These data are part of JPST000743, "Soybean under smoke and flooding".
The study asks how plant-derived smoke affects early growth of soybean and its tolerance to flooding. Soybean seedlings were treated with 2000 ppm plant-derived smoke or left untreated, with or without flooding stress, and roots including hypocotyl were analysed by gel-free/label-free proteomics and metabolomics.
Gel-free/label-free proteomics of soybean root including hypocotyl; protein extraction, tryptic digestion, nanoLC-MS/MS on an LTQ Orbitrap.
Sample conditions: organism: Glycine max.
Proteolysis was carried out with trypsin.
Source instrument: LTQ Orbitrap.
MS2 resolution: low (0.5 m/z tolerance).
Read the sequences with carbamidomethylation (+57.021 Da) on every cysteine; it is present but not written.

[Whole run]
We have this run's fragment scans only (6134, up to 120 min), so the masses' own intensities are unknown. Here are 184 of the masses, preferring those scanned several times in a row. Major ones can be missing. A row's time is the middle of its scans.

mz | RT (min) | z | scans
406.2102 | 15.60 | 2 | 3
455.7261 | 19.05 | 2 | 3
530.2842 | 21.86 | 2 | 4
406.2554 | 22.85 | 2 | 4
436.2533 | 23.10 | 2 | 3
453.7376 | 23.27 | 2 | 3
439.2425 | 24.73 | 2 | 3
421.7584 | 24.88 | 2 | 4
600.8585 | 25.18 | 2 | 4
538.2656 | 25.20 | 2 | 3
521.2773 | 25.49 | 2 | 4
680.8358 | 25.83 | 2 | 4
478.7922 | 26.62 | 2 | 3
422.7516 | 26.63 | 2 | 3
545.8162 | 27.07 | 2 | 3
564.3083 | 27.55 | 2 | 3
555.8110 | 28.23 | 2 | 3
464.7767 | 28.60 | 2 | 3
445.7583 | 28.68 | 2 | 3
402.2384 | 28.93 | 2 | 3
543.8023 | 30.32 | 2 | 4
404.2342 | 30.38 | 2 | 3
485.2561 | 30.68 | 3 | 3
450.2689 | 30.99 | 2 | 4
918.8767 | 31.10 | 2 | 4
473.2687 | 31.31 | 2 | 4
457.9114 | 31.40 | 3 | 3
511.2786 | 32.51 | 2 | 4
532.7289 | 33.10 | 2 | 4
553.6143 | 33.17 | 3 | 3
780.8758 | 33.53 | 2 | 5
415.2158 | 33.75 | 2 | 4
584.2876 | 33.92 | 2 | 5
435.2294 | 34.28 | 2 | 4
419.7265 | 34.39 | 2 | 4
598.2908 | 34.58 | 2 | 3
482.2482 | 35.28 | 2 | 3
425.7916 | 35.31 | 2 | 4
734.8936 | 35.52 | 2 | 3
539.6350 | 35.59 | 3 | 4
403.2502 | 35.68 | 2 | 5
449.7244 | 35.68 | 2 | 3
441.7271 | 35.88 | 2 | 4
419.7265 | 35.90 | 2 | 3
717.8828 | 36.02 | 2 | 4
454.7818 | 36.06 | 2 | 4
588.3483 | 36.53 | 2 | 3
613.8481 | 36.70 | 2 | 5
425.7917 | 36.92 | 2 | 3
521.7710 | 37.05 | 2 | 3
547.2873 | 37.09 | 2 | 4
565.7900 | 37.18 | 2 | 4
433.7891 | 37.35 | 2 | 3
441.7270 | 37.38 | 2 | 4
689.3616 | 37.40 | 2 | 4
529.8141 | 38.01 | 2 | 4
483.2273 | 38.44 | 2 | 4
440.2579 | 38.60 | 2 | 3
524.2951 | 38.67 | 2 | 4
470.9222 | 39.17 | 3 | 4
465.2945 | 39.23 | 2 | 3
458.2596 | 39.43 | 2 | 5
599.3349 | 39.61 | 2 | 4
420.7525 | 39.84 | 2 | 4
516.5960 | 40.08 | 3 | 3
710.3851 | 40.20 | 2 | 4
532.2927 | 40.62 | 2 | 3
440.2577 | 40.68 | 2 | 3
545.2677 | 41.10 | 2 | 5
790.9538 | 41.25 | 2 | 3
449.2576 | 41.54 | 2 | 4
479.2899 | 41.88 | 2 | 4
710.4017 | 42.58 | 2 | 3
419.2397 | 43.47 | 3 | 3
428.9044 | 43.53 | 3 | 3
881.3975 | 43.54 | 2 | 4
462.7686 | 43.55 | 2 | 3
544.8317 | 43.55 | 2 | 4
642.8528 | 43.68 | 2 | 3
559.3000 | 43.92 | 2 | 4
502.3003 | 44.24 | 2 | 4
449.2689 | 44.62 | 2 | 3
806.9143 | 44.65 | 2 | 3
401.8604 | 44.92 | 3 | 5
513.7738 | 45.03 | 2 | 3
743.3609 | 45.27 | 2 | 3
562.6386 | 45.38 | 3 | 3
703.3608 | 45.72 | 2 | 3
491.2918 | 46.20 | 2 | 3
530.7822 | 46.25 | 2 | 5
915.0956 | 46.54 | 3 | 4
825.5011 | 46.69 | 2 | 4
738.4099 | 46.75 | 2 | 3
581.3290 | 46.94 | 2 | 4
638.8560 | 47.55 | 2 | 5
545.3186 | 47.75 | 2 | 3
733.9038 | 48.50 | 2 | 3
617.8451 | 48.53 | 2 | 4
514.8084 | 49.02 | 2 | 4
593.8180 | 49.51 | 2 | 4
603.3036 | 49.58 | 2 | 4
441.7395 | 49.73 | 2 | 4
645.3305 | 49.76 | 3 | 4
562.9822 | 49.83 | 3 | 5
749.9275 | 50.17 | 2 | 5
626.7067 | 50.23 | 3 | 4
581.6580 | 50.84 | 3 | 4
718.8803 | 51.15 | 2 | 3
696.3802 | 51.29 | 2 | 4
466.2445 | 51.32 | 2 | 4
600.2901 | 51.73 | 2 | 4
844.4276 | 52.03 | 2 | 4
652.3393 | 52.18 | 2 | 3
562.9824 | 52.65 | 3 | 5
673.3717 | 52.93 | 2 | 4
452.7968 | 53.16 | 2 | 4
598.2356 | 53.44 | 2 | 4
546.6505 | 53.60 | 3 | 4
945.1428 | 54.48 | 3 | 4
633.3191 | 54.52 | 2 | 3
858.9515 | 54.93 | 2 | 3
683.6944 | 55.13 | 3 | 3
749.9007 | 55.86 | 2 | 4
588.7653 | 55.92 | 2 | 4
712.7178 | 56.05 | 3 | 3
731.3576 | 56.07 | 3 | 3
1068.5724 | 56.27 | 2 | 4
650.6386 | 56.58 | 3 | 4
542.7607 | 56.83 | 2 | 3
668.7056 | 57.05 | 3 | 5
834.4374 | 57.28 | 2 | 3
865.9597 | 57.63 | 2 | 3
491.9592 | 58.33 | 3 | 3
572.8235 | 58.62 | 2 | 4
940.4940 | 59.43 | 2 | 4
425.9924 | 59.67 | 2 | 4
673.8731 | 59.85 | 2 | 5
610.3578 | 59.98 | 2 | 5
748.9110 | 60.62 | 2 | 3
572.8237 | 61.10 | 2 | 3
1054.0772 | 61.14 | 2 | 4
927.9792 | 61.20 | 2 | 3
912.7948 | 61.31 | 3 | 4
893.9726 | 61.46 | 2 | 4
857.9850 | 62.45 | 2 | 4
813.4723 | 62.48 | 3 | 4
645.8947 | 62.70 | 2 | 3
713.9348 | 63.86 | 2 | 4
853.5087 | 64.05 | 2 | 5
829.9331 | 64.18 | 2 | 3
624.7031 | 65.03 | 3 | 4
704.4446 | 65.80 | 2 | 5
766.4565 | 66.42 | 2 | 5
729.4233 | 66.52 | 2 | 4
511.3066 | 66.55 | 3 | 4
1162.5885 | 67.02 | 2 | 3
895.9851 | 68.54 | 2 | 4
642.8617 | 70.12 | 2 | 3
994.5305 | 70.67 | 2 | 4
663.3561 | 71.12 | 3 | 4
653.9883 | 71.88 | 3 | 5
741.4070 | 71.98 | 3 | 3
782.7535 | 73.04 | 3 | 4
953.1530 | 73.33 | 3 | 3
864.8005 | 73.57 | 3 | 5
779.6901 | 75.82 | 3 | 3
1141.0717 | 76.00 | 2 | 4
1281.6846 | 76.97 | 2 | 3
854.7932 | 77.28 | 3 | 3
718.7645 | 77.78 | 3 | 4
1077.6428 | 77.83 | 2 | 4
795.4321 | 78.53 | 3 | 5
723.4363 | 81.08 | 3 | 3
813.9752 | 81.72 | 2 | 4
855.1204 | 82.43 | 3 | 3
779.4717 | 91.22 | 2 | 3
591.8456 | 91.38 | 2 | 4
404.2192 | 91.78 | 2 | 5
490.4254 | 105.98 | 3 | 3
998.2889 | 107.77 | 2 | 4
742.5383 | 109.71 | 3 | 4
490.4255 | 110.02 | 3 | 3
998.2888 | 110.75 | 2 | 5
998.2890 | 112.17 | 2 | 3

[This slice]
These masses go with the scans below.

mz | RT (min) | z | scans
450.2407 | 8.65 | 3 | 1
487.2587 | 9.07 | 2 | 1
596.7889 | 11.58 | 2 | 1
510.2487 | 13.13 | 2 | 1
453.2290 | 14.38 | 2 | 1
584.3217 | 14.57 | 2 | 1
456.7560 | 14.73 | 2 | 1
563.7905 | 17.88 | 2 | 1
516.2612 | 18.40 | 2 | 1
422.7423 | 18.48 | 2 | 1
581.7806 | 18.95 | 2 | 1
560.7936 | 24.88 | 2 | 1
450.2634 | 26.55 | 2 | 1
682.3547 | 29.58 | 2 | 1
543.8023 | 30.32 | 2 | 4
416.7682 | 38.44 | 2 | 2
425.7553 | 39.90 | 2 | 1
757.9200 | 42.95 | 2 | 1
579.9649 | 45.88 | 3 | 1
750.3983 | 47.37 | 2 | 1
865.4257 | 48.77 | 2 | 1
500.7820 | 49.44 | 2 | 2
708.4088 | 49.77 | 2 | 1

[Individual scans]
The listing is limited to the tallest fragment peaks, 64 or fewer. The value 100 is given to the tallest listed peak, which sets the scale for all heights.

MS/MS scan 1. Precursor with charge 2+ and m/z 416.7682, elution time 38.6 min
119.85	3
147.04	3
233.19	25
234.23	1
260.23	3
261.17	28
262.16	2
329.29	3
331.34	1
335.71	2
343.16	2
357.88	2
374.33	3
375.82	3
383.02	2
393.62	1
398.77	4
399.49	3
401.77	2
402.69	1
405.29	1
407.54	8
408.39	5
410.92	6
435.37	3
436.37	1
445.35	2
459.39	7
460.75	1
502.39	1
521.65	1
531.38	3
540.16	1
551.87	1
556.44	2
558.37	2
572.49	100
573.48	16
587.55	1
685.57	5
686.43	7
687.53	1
Proposed peptides:
#1 FLLQAIK - almost certain, 99%
Identified fragments:
572.49,y(5)
261.17,b(2)
233.19,a(2)
686.43,b(6)
459.39,y(4)
685.57,y(6)
374.33,b(3)
260.23,y(2)
147.04,y(1)
687.53,b(6)+i

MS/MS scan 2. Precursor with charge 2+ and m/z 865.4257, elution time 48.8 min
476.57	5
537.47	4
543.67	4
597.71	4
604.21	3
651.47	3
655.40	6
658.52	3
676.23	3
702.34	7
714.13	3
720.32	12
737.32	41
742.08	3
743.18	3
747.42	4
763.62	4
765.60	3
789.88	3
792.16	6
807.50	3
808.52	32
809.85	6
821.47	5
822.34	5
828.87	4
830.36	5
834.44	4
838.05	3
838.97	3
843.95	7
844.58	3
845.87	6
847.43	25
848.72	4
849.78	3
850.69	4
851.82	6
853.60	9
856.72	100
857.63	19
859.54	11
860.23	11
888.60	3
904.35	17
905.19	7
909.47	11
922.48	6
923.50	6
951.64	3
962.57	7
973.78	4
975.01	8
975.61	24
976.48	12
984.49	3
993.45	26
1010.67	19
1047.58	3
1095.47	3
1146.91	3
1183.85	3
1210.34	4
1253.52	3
Proposed peptides:
#1 (+42.01)-AFSTATVTTAPYGSWK - highly likely, 90%
Identified fragments:
856.72,p-H2O^2
737.32,y(6)
808.52,y(7)
993.45,b(10)
975.61,b(10)-H2O
1010.67,y(9)
904.35,b(9)-H2O
976.48,b(10)-H2O+i
720.32,b(7)
909.47,y(8)
702.34,b(7)-H2O
905.19,b(9)-H2O+i
922.48,b(9)
821.47,b(8)
1253.52,b(12)

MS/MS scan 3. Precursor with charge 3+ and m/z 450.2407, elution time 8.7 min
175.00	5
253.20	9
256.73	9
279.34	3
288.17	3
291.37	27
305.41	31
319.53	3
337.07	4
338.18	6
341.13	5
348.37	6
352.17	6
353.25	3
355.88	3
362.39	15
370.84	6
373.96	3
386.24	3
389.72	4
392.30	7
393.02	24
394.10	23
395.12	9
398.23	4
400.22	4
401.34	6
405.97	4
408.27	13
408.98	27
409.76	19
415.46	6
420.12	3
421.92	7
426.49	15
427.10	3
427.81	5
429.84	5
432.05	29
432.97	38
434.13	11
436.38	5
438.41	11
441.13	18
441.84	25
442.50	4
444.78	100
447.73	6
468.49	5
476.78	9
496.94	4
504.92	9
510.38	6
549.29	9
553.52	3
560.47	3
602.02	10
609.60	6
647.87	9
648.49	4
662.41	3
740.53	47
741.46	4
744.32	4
Proposed peptides:
#1 ARPQGVNNNGPPK - highly likely, 95%
Identified fragments:
740.53,y(7)
305.41,b(6)^2
362.39,b(7)^2
602.02,b(12)^2
256.73,y(5)^2
504.92,b(10)^2
510.38,b(5)
370.84,y(7)^2
341.13,y(3)
398.23,y(4)
741.46,y(7)+i

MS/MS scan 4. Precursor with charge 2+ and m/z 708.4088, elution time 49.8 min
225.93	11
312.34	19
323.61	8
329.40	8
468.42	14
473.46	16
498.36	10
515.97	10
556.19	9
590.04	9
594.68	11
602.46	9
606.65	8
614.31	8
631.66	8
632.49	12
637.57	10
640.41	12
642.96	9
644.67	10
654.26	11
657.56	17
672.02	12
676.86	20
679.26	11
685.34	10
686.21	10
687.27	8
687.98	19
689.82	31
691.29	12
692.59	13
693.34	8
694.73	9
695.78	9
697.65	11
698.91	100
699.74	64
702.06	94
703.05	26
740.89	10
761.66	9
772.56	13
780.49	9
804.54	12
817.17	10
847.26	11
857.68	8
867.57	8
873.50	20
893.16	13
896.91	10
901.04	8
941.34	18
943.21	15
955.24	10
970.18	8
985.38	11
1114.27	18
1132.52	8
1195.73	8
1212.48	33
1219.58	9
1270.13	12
Proposed peptides: no reliable match

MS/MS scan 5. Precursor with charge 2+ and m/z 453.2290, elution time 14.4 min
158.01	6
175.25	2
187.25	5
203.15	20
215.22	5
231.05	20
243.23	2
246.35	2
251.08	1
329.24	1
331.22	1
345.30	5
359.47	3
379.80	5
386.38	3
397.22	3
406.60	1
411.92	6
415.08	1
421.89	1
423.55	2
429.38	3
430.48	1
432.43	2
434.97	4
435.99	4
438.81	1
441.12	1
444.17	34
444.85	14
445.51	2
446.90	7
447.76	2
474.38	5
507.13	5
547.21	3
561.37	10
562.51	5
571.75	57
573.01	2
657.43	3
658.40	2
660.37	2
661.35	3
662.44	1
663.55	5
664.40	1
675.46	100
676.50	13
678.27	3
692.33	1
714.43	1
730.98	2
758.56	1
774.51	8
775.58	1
Proposed peptides:
#1 MVNSDLAR - almost certain, 99%
Identified fragments:
675.46,y(6)
444.17,p-H2O^2
231.05,b(2)
203.15,a(2)
676.50,y(6)+i
561.37,y(5)
774.51,y(7)
345.30,b(3)
474.38,y(4)
562.51,y(5)+i
547.21,b(5)
657.43,y(6)-H2O
359.47,y(3)
246.35,y(2)
175.25,y(1)
775.58,y(7)+i

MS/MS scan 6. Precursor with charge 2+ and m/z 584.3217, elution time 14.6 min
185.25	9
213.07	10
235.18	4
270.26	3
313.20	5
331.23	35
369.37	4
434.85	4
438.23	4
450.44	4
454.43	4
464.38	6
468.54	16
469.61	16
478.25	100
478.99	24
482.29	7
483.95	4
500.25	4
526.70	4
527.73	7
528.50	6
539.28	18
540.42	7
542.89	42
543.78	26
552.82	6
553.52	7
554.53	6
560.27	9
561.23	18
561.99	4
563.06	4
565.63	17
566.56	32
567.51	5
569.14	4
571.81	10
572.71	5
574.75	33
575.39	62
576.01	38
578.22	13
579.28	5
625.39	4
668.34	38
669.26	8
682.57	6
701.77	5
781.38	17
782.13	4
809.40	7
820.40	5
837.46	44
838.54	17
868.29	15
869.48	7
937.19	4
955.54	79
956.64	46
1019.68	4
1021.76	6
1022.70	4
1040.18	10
Proposed peptides:
#1 LVSSIEAHPSK - almost certain, 99%
Identified fragments:
478.25,y(9)^2
955.54,y(9)
575.39,p-H2O^2
956.64,y(9)+i
837.46,b(8)
668.34,y(6)
331.23,y(3)
539.28,y(5)
838.54,b(8)+i
781.38,y(7)
213.07,b(2)
185.25,a(2)
669.26,y(6)+i
540.42,y(5)+i
482.29,b(5)-H2O
809.40,a(8)
313.20,y(3)-H2O
500.25,b(5)
434.85,y(8)^2
270.26,y(5)^2

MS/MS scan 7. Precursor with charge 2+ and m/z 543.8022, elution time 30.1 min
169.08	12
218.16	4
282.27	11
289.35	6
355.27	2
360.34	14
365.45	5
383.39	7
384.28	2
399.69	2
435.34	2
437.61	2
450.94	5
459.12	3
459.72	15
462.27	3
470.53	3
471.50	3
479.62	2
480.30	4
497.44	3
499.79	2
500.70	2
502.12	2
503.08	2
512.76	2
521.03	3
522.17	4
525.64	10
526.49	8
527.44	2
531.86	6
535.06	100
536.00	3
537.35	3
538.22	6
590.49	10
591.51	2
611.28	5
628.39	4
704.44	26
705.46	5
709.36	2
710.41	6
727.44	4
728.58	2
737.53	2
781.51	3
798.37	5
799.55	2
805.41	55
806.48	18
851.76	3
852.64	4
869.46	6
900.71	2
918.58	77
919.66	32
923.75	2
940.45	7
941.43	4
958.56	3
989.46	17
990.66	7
Proposed peptides:
#1 PALTNMVAAAK - almost certain, 99%
Identified fragments:
535.06,p-H2O^2
918.58,y(9)
805.41,y(8)
919.66,y(9)+i
704.44,y(7)
806.48,y(8)+i
989.46,y(10)
459.72,y(9)^2
360.34,y(4)
169.08,b(2)
282.27,b(3)
590.49,y(6)
940.45,b(10)
383.39,b(4)
990.66,y(10)+i
289.35,y(3)
869.46,b(9)
710.41,b(7)-NH3
705.46,y(7)+i
798.37,b(8)
611.28,b(6)-NH3
727.44,b(7)
628.39,b(6)
941.43,b(10)+i
218.16,y(2)
480.30,b(5)-NH3
852.64,b(9)-NH3
497.44,b(5)
781.51,b(8)-NH3
728.58,b(7)+i
591.51,y(6)+i
799.55,b(8)+i
384.28,b(4)+i

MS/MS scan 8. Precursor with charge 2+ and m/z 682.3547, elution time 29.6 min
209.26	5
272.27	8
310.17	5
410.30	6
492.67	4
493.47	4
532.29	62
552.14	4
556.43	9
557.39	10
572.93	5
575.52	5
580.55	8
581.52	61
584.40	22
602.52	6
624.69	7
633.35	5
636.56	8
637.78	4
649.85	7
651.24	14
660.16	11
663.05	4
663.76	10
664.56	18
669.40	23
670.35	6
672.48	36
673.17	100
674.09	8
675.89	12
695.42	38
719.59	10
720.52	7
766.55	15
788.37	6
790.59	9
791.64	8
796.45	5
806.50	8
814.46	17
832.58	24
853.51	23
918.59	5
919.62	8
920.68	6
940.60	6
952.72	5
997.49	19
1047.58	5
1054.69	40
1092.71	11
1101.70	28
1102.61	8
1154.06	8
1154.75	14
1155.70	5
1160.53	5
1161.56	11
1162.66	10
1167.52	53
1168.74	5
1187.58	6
Proposed peptides:
#1 PVLGGSSAYPYPR - almost certain, 99%
Identified fragments:
673.17,p-H2O^2
532.29,y(4)
1167.52,y(11)
1054.69,y(10)
695.42,y(5)
832.58,b(9)
669.40,b(8)
853.51,y(7)
584.40,y(11)^2
997.49,y(9)
814.46,b(9)-H2O
766.55,y(6)
1092.71,b(11)
272.27,y(2)
940.60,y(8)
670.35,b(8)+i
310.17,b(3)
493.47,b(6)-H2O

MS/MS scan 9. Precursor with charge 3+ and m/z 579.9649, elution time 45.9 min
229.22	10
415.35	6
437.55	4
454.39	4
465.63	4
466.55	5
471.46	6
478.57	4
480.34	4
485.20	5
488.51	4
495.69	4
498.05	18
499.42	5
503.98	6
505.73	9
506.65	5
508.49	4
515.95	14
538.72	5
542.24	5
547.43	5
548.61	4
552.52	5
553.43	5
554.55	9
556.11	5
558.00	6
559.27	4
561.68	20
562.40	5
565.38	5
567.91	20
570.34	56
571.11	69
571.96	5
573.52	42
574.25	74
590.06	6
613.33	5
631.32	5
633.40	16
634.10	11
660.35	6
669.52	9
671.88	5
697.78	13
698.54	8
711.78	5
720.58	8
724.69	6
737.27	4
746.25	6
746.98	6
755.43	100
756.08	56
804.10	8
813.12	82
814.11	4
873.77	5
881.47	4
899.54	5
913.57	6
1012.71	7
Proposed peptides:
#1 IDDESALSLWHPNLK - almost certain, 99%
Identified fragments:
755.43,y(13)^2
813.12,y(14)^2
574.25,p-H2O^3
498.05,y(8)^2
633.40,y(11)^2
697.78,y(12)^2
229.22,b(2)
554.55,y(9)^2
631.32,b(6)

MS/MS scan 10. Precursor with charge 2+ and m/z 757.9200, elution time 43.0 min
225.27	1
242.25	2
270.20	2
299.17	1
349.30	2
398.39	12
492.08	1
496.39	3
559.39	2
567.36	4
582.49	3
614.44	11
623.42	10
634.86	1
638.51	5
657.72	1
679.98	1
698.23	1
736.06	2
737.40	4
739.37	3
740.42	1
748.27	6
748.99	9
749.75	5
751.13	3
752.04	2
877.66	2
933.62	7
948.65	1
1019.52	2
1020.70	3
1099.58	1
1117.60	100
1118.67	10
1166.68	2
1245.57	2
Proposed peptides:
#1 VGIQPSPVVAAFSSR - almost certain, 99%
Identified fragments:
1117.60,y(11)
398.39,b(4)
614.44,y(12)-H2O^2
1118.67,y(11)+i
623.42,y(12)^2
748.99,p-H2O^2
933.62,y(9)
638.51,y(6)
567.36,y(5)
737.40,y(7)
496.39,y(4)
582.49,b(6)
1020.70,y(10)
349.30,y(3)
242.25,a(3)
877.66,b(9)
270.20,b(3)
948.65,b(10)

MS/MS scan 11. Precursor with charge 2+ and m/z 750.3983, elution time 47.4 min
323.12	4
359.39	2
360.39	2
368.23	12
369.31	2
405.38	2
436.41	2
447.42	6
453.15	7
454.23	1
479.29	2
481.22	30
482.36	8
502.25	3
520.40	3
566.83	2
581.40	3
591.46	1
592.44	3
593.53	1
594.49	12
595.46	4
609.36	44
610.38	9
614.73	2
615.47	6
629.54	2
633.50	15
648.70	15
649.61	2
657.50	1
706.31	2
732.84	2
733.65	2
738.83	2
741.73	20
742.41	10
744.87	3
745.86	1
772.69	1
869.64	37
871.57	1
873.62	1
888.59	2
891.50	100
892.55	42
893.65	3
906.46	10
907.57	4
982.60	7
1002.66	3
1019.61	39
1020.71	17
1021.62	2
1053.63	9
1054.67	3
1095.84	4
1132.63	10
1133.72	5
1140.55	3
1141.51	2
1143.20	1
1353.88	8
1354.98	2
Proposed peptides:
#1 GFYIQPTVFSNVK - highly likely, 85%
#2 GYFIQPTVFSNVK - less likely, 10%
The fragments do not clearly separate these candidates.
Identified fragments for the leading candidate:
891.50,y(8)
609.36,b(5)
892.55,y(8)+i
1019.61,y(9)
481.22,b(4)
741.73,p-H2O^2
1020.71,y(9)+i
648.70,y(11)^2
368.23,b(3)
594.49,y(5)
906.46,b(8)
1132.63,y(10)
610.38,b(5)+i
1053.63,b(9)
482.36,b(4)+i
1353.88,b(12)
447.42,y(4)
1133.72,y(10)+i
907.57,b(8)+i
595.46,y(5)+i
1054.67,b(9)+i
1002.66,y(9)-NH3
592.44,b(5)-NH3
1140.55,b(10)
581.40,a(5)
360.39,y(3)
369.31,b(3)+i
1354.98,b(12)+i
1141.51,b(10)+i
593.53,b(5)-NH3+i

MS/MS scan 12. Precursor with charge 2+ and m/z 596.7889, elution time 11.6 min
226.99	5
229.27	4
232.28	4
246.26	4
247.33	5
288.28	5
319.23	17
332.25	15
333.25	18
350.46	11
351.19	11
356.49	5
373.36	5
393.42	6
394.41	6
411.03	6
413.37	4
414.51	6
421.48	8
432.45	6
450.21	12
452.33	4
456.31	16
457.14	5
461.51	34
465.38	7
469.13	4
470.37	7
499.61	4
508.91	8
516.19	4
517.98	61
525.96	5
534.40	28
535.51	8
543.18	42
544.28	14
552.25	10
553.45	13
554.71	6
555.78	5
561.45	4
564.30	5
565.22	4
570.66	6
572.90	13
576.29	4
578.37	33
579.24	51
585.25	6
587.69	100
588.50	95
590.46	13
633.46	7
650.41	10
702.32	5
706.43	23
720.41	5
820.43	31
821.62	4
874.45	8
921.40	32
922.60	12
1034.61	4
Proposed peptides:
#1 SALTNYSHSGR - almost certain, 99%
Identified fragments:
587.69,p-H2O^2
517.98,y(9)^2
543.18,y(5)
461.51,y(8)^2
921.40,y(8)
820.43,y(7)
706.43,y(6)
319.23,y(3)
456.31,y(4)
544.28,y(5)+i
553.45,y(10)^2
650.41,b(6)
508.91,y(9)-H2O^2
874.45,b(8)
470.37,b(5)-NH3
457.14,y(4)+i
720.41,b(7)-NH3
373.36,b(4)
821.62,y(7)+i
232.28,y(2)
1034.61,y(9)

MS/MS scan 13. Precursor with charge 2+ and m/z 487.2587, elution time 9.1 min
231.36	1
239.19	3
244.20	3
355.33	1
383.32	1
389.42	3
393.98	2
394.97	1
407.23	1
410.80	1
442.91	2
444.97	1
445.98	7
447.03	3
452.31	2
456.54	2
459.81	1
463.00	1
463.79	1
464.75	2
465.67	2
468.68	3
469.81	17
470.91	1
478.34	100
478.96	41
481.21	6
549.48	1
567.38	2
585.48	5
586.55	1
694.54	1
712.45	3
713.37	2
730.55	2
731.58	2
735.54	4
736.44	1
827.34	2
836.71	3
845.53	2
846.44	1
Proposed peptides:
#1 HTTQVYPK - almost certain, 98%
Identified fragments:
478.34,p-H2O^2
735.54,y(6)
836.71,y(7)
389.42,y(3)-H2O
239.19,b(2)
712.45,b(6)-H2O
244.20,y(2)
567.38,b(5)
736.44,y(6)+i

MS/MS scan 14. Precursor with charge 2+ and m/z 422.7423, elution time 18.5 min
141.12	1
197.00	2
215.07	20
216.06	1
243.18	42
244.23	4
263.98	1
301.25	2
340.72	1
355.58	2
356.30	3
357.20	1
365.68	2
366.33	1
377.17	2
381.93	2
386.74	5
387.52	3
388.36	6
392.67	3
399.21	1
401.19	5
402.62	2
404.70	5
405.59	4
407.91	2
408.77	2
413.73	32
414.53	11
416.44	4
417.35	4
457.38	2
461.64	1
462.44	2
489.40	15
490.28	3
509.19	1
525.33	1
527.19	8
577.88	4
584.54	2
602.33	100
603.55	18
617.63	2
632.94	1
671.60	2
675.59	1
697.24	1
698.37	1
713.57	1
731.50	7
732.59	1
Proposed peptides:
#1 IELTSPGK - almost certain, 99%
Identified fragments:
602.33,y(6)
243.18,b(2)
413.73,p-H2O^2
215.07,a(2)
489.40,y(5)
731.50,y(7)
388.36,y(4)
356.30,b(3)
490.28,y(5)+i
584.54,y(6)-H2O
301.25,y(3)
732.59,y(7)+i

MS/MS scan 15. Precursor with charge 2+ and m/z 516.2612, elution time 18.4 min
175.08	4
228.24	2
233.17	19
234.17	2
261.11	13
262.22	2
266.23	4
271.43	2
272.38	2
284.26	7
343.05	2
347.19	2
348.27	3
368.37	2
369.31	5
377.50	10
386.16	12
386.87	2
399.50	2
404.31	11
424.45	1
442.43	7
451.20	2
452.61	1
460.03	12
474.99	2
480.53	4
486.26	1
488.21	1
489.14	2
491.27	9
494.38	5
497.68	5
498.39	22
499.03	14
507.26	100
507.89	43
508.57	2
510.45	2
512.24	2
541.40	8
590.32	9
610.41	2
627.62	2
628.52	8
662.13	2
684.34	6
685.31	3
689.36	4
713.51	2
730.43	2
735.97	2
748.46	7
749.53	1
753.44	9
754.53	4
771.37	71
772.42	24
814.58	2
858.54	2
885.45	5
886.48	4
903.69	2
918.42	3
Proposed peptides:
#1 LFSGDIDHK - almost certain, 99%
Identified fragments:
507.26,p-H2O^2
771.37,y(7)
772.42,y(7)+i
233.17,a(2)
261.11,b(2)
386.16,y(7)^2
460.03,y(8)^2
753.44,y(7)-H2O
748.46,b(7)
284.26,y(2)
684.34,y(6)
494.38,y(4)-H2O
885.45,b(8)
266.23,y(2)-H2O
754.53,y(7)-H2O+i
348.27,b(3)
918.42,y(8)
685.31,y(6)+i
730.43,b(7)-H2O
749.53,b(7)+i

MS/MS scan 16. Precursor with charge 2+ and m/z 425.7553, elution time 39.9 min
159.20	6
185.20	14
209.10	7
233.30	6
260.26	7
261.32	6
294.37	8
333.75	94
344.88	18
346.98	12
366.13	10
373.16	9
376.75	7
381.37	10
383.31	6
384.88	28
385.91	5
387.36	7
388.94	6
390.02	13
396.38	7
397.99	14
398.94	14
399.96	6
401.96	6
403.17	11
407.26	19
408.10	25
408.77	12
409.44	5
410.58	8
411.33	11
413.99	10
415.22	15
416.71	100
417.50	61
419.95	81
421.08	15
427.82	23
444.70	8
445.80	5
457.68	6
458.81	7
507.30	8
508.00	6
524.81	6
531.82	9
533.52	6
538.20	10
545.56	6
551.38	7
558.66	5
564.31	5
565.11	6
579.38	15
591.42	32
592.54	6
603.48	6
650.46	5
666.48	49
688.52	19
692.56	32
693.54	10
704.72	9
Proposed peptides:
#1 SATFALLK - about even, 60%
#2 another sequence or form - about even, 40%
Identified fragments:
416.71,p-H2O^2
591.42,y(5)
692.56,y(6)
407.26,b(4)
346.98,y(6)^2
693.54,y(6)+i
373.16,y(3)
159.20,b(2)
592.54,y(5)+i

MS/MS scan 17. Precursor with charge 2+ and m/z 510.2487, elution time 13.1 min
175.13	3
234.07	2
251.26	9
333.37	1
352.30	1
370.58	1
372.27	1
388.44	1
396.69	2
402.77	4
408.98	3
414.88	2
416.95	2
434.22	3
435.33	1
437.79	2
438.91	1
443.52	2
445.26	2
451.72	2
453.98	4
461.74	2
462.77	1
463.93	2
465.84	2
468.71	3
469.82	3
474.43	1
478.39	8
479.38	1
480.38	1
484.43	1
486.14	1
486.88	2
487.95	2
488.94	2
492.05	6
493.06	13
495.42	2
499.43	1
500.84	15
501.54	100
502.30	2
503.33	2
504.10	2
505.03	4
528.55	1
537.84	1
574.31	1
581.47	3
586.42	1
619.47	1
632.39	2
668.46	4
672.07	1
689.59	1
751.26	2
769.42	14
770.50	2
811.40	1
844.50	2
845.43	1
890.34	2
Proposed peptides:
#1 LHTSFGSDR - almost certain, 99%
Identified fragments:
501.54,p-H2O^2
769.42,y(7)
251.26,b(2)
668.46,y(6)
453.98,y(8)^2
434.22,y(4)
175.13,y(1)
581.47,y(5)
770.50,y(7)+i
435.33,y(4)+i

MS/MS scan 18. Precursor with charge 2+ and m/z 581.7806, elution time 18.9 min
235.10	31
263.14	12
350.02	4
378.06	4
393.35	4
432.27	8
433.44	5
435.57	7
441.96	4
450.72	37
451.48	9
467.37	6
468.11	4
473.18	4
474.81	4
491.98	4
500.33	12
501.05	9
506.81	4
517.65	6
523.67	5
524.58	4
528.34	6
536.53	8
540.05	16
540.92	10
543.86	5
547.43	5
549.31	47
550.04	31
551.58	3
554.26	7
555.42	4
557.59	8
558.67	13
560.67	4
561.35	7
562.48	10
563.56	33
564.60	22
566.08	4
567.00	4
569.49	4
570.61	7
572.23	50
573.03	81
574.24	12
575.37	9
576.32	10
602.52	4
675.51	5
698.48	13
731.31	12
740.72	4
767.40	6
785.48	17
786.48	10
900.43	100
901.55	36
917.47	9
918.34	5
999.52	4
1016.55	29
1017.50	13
Proposed peptides:
#1 YVDSHEWVK - almost certain, 99%
Identified fragments:
900.43,y(7)
573.03,p-H2O^2
450.72,y(7)^2
901.55,y(7)+i
235.10,a(2)
1016.55,b(8)
785.48,y(6)
1017.50,b(8)+i
698.48,y(5)
731.31,b(6)
263.14,b(2)
500.33,y(8)^2
786.48,y(6)+i
917.47,b(7)
432.27,y(3)
561.35,y(4)
767.40,y(6)-H2O
918.34,b(7)+i
378.06,b(3)
999.52,y(8)
393.35,y(6)^2

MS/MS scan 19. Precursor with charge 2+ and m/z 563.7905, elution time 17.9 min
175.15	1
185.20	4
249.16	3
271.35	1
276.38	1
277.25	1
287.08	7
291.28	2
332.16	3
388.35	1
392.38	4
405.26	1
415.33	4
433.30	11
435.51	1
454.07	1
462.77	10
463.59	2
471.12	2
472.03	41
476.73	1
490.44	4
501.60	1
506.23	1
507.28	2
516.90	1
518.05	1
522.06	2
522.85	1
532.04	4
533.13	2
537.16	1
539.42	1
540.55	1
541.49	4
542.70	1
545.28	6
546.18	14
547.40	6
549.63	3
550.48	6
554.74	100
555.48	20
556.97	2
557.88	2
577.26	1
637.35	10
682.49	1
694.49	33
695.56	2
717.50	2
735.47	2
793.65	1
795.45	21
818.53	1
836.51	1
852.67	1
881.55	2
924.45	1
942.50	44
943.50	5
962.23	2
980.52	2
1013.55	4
Proposed peptides:
#1 IAFTGSSATGSK - almost certain, 99%
Identified fragments:
554.74,p-H2O^2
942.50,y(10)
472.03,y(10)^2
694.49,y(8)
795.45,y(9)
433.30,b(4)
462.77,y(10)-H2O^2
637.35,y(7)
550.48,y(6)
943.50,y(10)+i
185.20,b(2)
490.44,b(5)
415.33,b(4)-H2O
392.38,y(4)
1013.55,y(11)
332.16,b(3)
695.56,y(8)+i
735.47,b(8)

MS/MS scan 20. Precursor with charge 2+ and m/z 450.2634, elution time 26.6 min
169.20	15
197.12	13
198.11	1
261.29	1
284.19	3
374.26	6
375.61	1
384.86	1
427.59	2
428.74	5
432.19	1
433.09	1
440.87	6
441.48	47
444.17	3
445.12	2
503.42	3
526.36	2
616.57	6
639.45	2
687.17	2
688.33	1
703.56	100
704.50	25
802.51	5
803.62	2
Proposed peptides:
#1 PVSLELGGK - highly likely, 90%
Identified fragments:
703.56,y(7)
441.48,p-H2O^2
704.50,y(7)+i
169.20,a(2)
197.12,b(2)
616.57,y(6)
374.26,y(4)
802.51,y(8)
284.19,b(3)
503.42,y(5)
526.36,b(5)
803.62,y(8)+i
639.45,b(6)
261.29,y(3)

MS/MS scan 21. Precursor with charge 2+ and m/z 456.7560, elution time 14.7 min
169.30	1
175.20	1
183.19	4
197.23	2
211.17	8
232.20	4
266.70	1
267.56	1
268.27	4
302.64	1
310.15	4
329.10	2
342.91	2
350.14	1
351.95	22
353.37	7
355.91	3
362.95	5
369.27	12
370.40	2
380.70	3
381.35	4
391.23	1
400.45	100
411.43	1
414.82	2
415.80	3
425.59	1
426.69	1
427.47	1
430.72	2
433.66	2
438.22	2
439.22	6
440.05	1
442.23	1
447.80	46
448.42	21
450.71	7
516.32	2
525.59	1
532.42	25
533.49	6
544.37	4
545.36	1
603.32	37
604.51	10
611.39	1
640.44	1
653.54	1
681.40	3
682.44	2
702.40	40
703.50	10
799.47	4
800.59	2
Proposed peptides:
#1 LPVAYHGR - almost certain, 99%
Identified fragments:
400.45,y(7)^2
447.80,p-H2O^2
702.40,y(6)
603.32,y(5)
532.42,y(4)
351.95,y(6)^2
369.27,y(3)
703.50,y(6)+i
604.51,y(5)+i
211.17,b(2)
353.37,a(4)
533.49,y(4)+i
310.15,b(3)
183.19,a(2)
381.35,b(4)
544.37,b(5)
799.47,y(7)
232.20,y(2)
681.40,b(6)
516.32,a(5)
370.40,y(3)+i
800.59,y(7)+i
545.36,b(5)+i

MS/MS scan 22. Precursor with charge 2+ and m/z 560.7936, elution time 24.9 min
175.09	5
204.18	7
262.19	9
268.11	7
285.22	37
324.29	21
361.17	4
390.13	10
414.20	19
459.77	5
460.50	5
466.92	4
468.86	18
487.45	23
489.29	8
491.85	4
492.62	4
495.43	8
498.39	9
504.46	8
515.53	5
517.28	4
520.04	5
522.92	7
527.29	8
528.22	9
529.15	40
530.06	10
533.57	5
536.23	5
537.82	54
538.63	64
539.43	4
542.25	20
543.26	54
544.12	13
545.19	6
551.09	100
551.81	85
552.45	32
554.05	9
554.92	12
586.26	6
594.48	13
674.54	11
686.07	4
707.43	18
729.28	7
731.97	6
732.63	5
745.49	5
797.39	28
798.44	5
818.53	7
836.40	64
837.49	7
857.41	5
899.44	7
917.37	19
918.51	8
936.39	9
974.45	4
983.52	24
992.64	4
Proposed peptides:
#1 FHELFAQTK - almost certain, 99%
Identified fragments:
551.81,p-H2O^2
836.40,y(7)
285.22,b(2)
487.45,y(8)^2
414.20,b(3)
707.43,y(6)
594.48,y(5)
674.54,b(5)
527.29,b(4)
837.49,y(7)+i
818.53,y(7)-H2O
745.49,b(6)
974.45,b(8)

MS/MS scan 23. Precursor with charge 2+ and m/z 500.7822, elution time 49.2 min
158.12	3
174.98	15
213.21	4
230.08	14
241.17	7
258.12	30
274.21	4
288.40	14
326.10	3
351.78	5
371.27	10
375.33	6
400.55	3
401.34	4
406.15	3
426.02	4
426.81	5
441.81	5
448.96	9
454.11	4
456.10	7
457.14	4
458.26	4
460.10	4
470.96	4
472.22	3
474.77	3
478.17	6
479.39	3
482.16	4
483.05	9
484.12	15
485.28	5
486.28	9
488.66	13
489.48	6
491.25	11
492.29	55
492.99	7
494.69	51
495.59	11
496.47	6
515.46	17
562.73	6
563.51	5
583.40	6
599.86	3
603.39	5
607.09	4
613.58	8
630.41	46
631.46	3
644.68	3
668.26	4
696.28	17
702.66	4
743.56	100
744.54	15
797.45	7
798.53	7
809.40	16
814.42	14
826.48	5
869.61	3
Proposed peptides:
#1 WAIDNLLR - almost certain, 99%
Identified fragments:
743.56,y(6)
630.41,y(5)
258.12,b(2)
515.46,y(4)
696.28,b(6)-NH3
809.40,b(7)-NH3
744.54,y(6)+i
174.98,y(1)
230.08,a(2)
814.42,y(7)
288.40,y(2)
371.27,b(3)
486.28,b(4)
797.45,y(7)-NH3
583.40,b(5)-NH3
826.48,b(7)
401.34,y(3)
158.12,y(1)-NH3
631.46,y(5)+i

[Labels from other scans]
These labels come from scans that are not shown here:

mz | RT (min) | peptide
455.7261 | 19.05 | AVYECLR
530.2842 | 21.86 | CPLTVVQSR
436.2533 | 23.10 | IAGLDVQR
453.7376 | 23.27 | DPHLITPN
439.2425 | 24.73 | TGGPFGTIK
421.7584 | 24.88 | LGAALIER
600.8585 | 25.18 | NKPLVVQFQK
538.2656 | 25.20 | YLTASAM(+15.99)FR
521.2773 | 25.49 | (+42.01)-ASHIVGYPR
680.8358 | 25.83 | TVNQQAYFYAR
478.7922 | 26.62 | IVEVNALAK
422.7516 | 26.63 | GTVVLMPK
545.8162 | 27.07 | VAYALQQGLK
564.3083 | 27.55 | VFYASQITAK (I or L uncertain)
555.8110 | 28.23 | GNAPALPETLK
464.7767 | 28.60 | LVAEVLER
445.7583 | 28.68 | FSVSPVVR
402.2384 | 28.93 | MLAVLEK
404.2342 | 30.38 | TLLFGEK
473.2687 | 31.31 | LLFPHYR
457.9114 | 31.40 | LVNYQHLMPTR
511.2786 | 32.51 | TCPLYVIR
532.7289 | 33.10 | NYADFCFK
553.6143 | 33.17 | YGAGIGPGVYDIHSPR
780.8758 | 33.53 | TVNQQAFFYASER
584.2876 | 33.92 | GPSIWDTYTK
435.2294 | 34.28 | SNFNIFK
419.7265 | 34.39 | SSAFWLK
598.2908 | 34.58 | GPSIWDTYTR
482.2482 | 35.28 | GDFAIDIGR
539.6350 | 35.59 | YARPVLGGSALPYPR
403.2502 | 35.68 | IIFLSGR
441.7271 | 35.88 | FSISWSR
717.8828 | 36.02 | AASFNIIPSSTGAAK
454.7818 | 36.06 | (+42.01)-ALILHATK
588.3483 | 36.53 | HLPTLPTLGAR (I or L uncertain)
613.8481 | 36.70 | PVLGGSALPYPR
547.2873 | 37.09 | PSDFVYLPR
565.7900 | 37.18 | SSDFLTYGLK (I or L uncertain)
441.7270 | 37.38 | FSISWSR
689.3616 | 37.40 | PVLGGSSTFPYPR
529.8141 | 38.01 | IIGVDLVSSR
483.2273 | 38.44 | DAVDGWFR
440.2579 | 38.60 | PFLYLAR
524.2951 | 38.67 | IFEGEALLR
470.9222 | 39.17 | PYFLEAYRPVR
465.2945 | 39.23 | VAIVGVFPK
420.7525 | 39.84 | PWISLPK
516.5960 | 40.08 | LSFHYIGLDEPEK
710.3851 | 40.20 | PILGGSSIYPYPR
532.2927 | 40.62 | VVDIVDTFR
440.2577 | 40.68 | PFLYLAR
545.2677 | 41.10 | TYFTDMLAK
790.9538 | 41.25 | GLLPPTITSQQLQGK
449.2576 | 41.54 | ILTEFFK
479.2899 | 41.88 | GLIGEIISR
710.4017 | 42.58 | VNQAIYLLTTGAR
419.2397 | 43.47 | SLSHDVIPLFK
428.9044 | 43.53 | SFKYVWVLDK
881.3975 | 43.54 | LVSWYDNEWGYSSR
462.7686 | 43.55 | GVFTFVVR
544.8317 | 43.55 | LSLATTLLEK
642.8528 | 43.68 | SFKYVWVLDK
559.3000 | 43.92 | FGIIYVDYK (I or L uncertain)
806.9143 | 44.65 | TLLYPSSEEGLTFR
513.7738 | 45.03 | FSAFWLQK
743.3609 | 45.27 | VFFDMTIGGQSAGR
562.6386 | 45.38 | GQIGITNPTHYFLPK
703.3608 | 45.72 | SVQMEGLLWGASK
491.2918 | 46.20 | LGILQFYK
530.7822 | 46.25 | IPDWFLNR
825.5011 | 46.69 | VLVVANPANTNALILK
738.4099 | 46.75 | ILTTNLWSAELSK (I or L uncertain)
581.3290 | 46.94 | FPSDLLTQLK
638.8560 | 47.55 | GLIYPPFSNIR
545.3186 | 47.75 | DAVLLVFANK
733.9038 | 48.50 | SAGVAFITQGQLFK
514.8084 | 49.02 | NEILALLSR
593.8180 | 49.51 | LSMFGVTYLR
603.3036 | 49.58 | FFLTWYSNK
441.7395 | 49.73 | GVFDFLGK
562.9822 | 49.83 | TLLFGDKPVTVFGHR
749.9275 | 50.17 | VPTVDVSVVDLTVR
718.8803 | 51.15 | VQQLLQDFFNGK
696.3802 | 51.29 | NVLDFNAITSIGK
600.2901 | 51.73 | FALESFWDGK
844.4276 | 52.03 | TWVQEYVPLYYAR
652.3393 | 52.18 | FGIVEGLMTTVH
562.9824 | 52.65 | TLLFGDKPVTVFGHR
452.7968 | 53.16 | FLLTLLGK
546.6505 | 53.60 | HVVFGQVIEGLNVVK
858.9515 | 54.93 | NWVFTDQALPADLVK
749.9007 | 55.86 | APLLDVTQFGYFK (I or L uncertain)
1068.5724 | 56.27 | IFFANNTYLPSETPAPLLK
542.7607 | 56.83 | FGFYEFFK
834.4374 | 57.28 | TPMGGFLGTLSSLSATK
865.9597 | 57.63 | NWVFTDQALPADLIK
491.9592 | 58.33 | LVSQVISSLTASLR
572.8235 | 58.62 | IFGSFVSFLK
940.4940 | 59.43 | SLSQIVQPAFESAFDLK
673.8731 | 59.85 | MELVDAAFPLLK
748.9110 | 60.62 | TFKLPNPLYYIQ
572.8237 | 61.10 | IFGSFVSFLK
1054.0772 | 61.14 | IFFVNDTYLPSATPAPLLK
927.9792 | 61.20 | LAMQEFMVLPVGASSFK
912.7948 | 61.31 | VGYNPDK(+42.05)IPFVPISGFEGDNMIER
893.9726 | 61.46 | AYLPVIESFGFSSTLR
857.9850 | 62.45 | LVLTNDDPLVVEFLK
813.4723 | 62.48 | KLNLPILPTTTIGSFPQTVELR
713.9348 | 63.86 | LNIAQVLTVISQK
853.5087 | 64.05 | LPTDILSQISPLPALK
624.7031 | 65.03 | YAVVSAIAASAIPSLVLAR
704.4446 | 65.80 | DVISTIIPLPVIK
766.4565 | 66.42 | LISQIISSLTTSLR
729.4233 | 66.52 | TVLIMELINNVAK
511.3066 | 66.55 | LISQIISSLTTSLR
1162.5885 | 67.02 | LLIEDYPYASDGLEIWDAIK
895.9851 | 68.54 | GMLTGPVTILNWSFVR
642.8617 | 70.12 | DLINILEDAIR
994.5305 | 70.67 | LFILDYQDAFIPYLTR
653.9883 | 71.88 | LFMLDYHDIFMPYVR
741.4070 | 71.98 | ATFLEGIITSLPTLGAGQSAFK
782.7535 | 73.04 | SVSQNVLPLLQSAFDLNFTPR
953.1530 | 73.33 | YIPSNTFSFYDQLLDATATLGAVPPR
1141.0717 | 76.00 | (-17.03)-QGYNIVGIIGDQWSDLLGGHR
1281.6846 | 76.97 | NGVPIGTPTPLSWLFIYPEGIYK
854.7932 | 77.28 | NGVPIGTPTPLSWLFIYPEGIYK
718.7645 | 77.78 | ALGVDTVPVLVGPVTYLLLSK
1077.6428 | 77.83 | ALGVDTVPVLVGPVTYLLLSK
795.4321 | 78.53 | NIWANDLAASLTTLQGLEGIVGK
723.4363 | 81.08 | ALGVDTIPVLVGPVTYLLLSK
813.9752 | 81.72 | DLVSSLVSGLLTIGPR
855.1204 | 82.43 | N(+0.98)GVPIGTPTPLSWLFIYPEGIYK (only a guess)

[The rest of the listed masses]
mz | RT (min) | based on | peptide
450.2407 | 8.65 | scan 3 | ARPQGVNNNGPPK
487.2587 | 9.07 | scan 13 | HTTQVYPK
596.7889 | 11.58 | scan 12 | SALTNYSHSGR
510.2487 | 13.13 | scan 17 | LHTSFGSDR
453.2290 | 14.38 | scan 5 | MVNSDLAR
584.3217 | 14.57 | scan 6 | LVSSIEAHPSK
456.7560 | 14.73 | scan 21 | LPVAYHGR
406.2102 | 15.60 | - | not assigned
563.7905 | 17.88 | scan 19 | IAFTGSSATGSK
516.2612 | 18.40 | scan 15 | LFSGDIDHK
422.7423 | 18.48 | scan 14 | IELTSPGK
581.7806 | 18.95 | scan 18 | YVDSHEWVK
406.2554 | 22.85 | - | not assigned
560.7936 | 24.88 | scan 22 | FHELFAQTK
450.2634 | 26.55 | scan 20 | PVSLELGGK
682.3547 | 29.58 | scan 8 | PVLGGSSAYPYPR
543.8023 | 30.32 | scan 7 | PALTNMVAAAK
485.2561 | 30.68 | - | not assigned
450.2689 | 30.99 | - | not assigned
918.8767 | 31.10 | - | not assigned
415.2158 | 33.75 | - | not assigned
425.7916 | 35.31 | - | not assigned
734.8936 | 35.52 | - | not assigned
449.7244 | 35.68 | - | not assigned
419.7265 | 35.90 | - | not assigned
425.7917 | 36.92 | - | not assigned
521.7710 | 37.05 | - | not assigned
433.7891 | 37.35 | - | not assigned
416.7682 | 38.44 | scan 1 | FLLQAIK
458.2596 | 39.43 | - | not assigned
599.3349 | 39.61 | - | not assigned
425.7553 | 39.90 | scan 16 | SATFALLK (uncertain)
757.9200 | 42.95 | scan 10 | VGIQPSPVVAAFSSR
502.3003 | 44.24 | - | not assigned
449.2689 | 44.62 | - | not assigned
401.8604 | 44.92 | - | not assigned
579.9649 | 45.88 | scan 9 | IDDESALSLWHPNLK
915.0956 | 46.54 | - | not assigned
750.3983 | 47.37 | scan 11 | GFYIQPTVFSNVK
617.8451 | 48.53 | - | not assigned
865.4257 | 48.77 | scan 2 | (+42.01)-AFSTATVTTAPYGSWK
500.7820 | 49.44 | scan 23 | WAIDNLLR
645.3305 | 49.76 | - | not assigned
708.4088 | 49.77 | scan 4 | not assigned
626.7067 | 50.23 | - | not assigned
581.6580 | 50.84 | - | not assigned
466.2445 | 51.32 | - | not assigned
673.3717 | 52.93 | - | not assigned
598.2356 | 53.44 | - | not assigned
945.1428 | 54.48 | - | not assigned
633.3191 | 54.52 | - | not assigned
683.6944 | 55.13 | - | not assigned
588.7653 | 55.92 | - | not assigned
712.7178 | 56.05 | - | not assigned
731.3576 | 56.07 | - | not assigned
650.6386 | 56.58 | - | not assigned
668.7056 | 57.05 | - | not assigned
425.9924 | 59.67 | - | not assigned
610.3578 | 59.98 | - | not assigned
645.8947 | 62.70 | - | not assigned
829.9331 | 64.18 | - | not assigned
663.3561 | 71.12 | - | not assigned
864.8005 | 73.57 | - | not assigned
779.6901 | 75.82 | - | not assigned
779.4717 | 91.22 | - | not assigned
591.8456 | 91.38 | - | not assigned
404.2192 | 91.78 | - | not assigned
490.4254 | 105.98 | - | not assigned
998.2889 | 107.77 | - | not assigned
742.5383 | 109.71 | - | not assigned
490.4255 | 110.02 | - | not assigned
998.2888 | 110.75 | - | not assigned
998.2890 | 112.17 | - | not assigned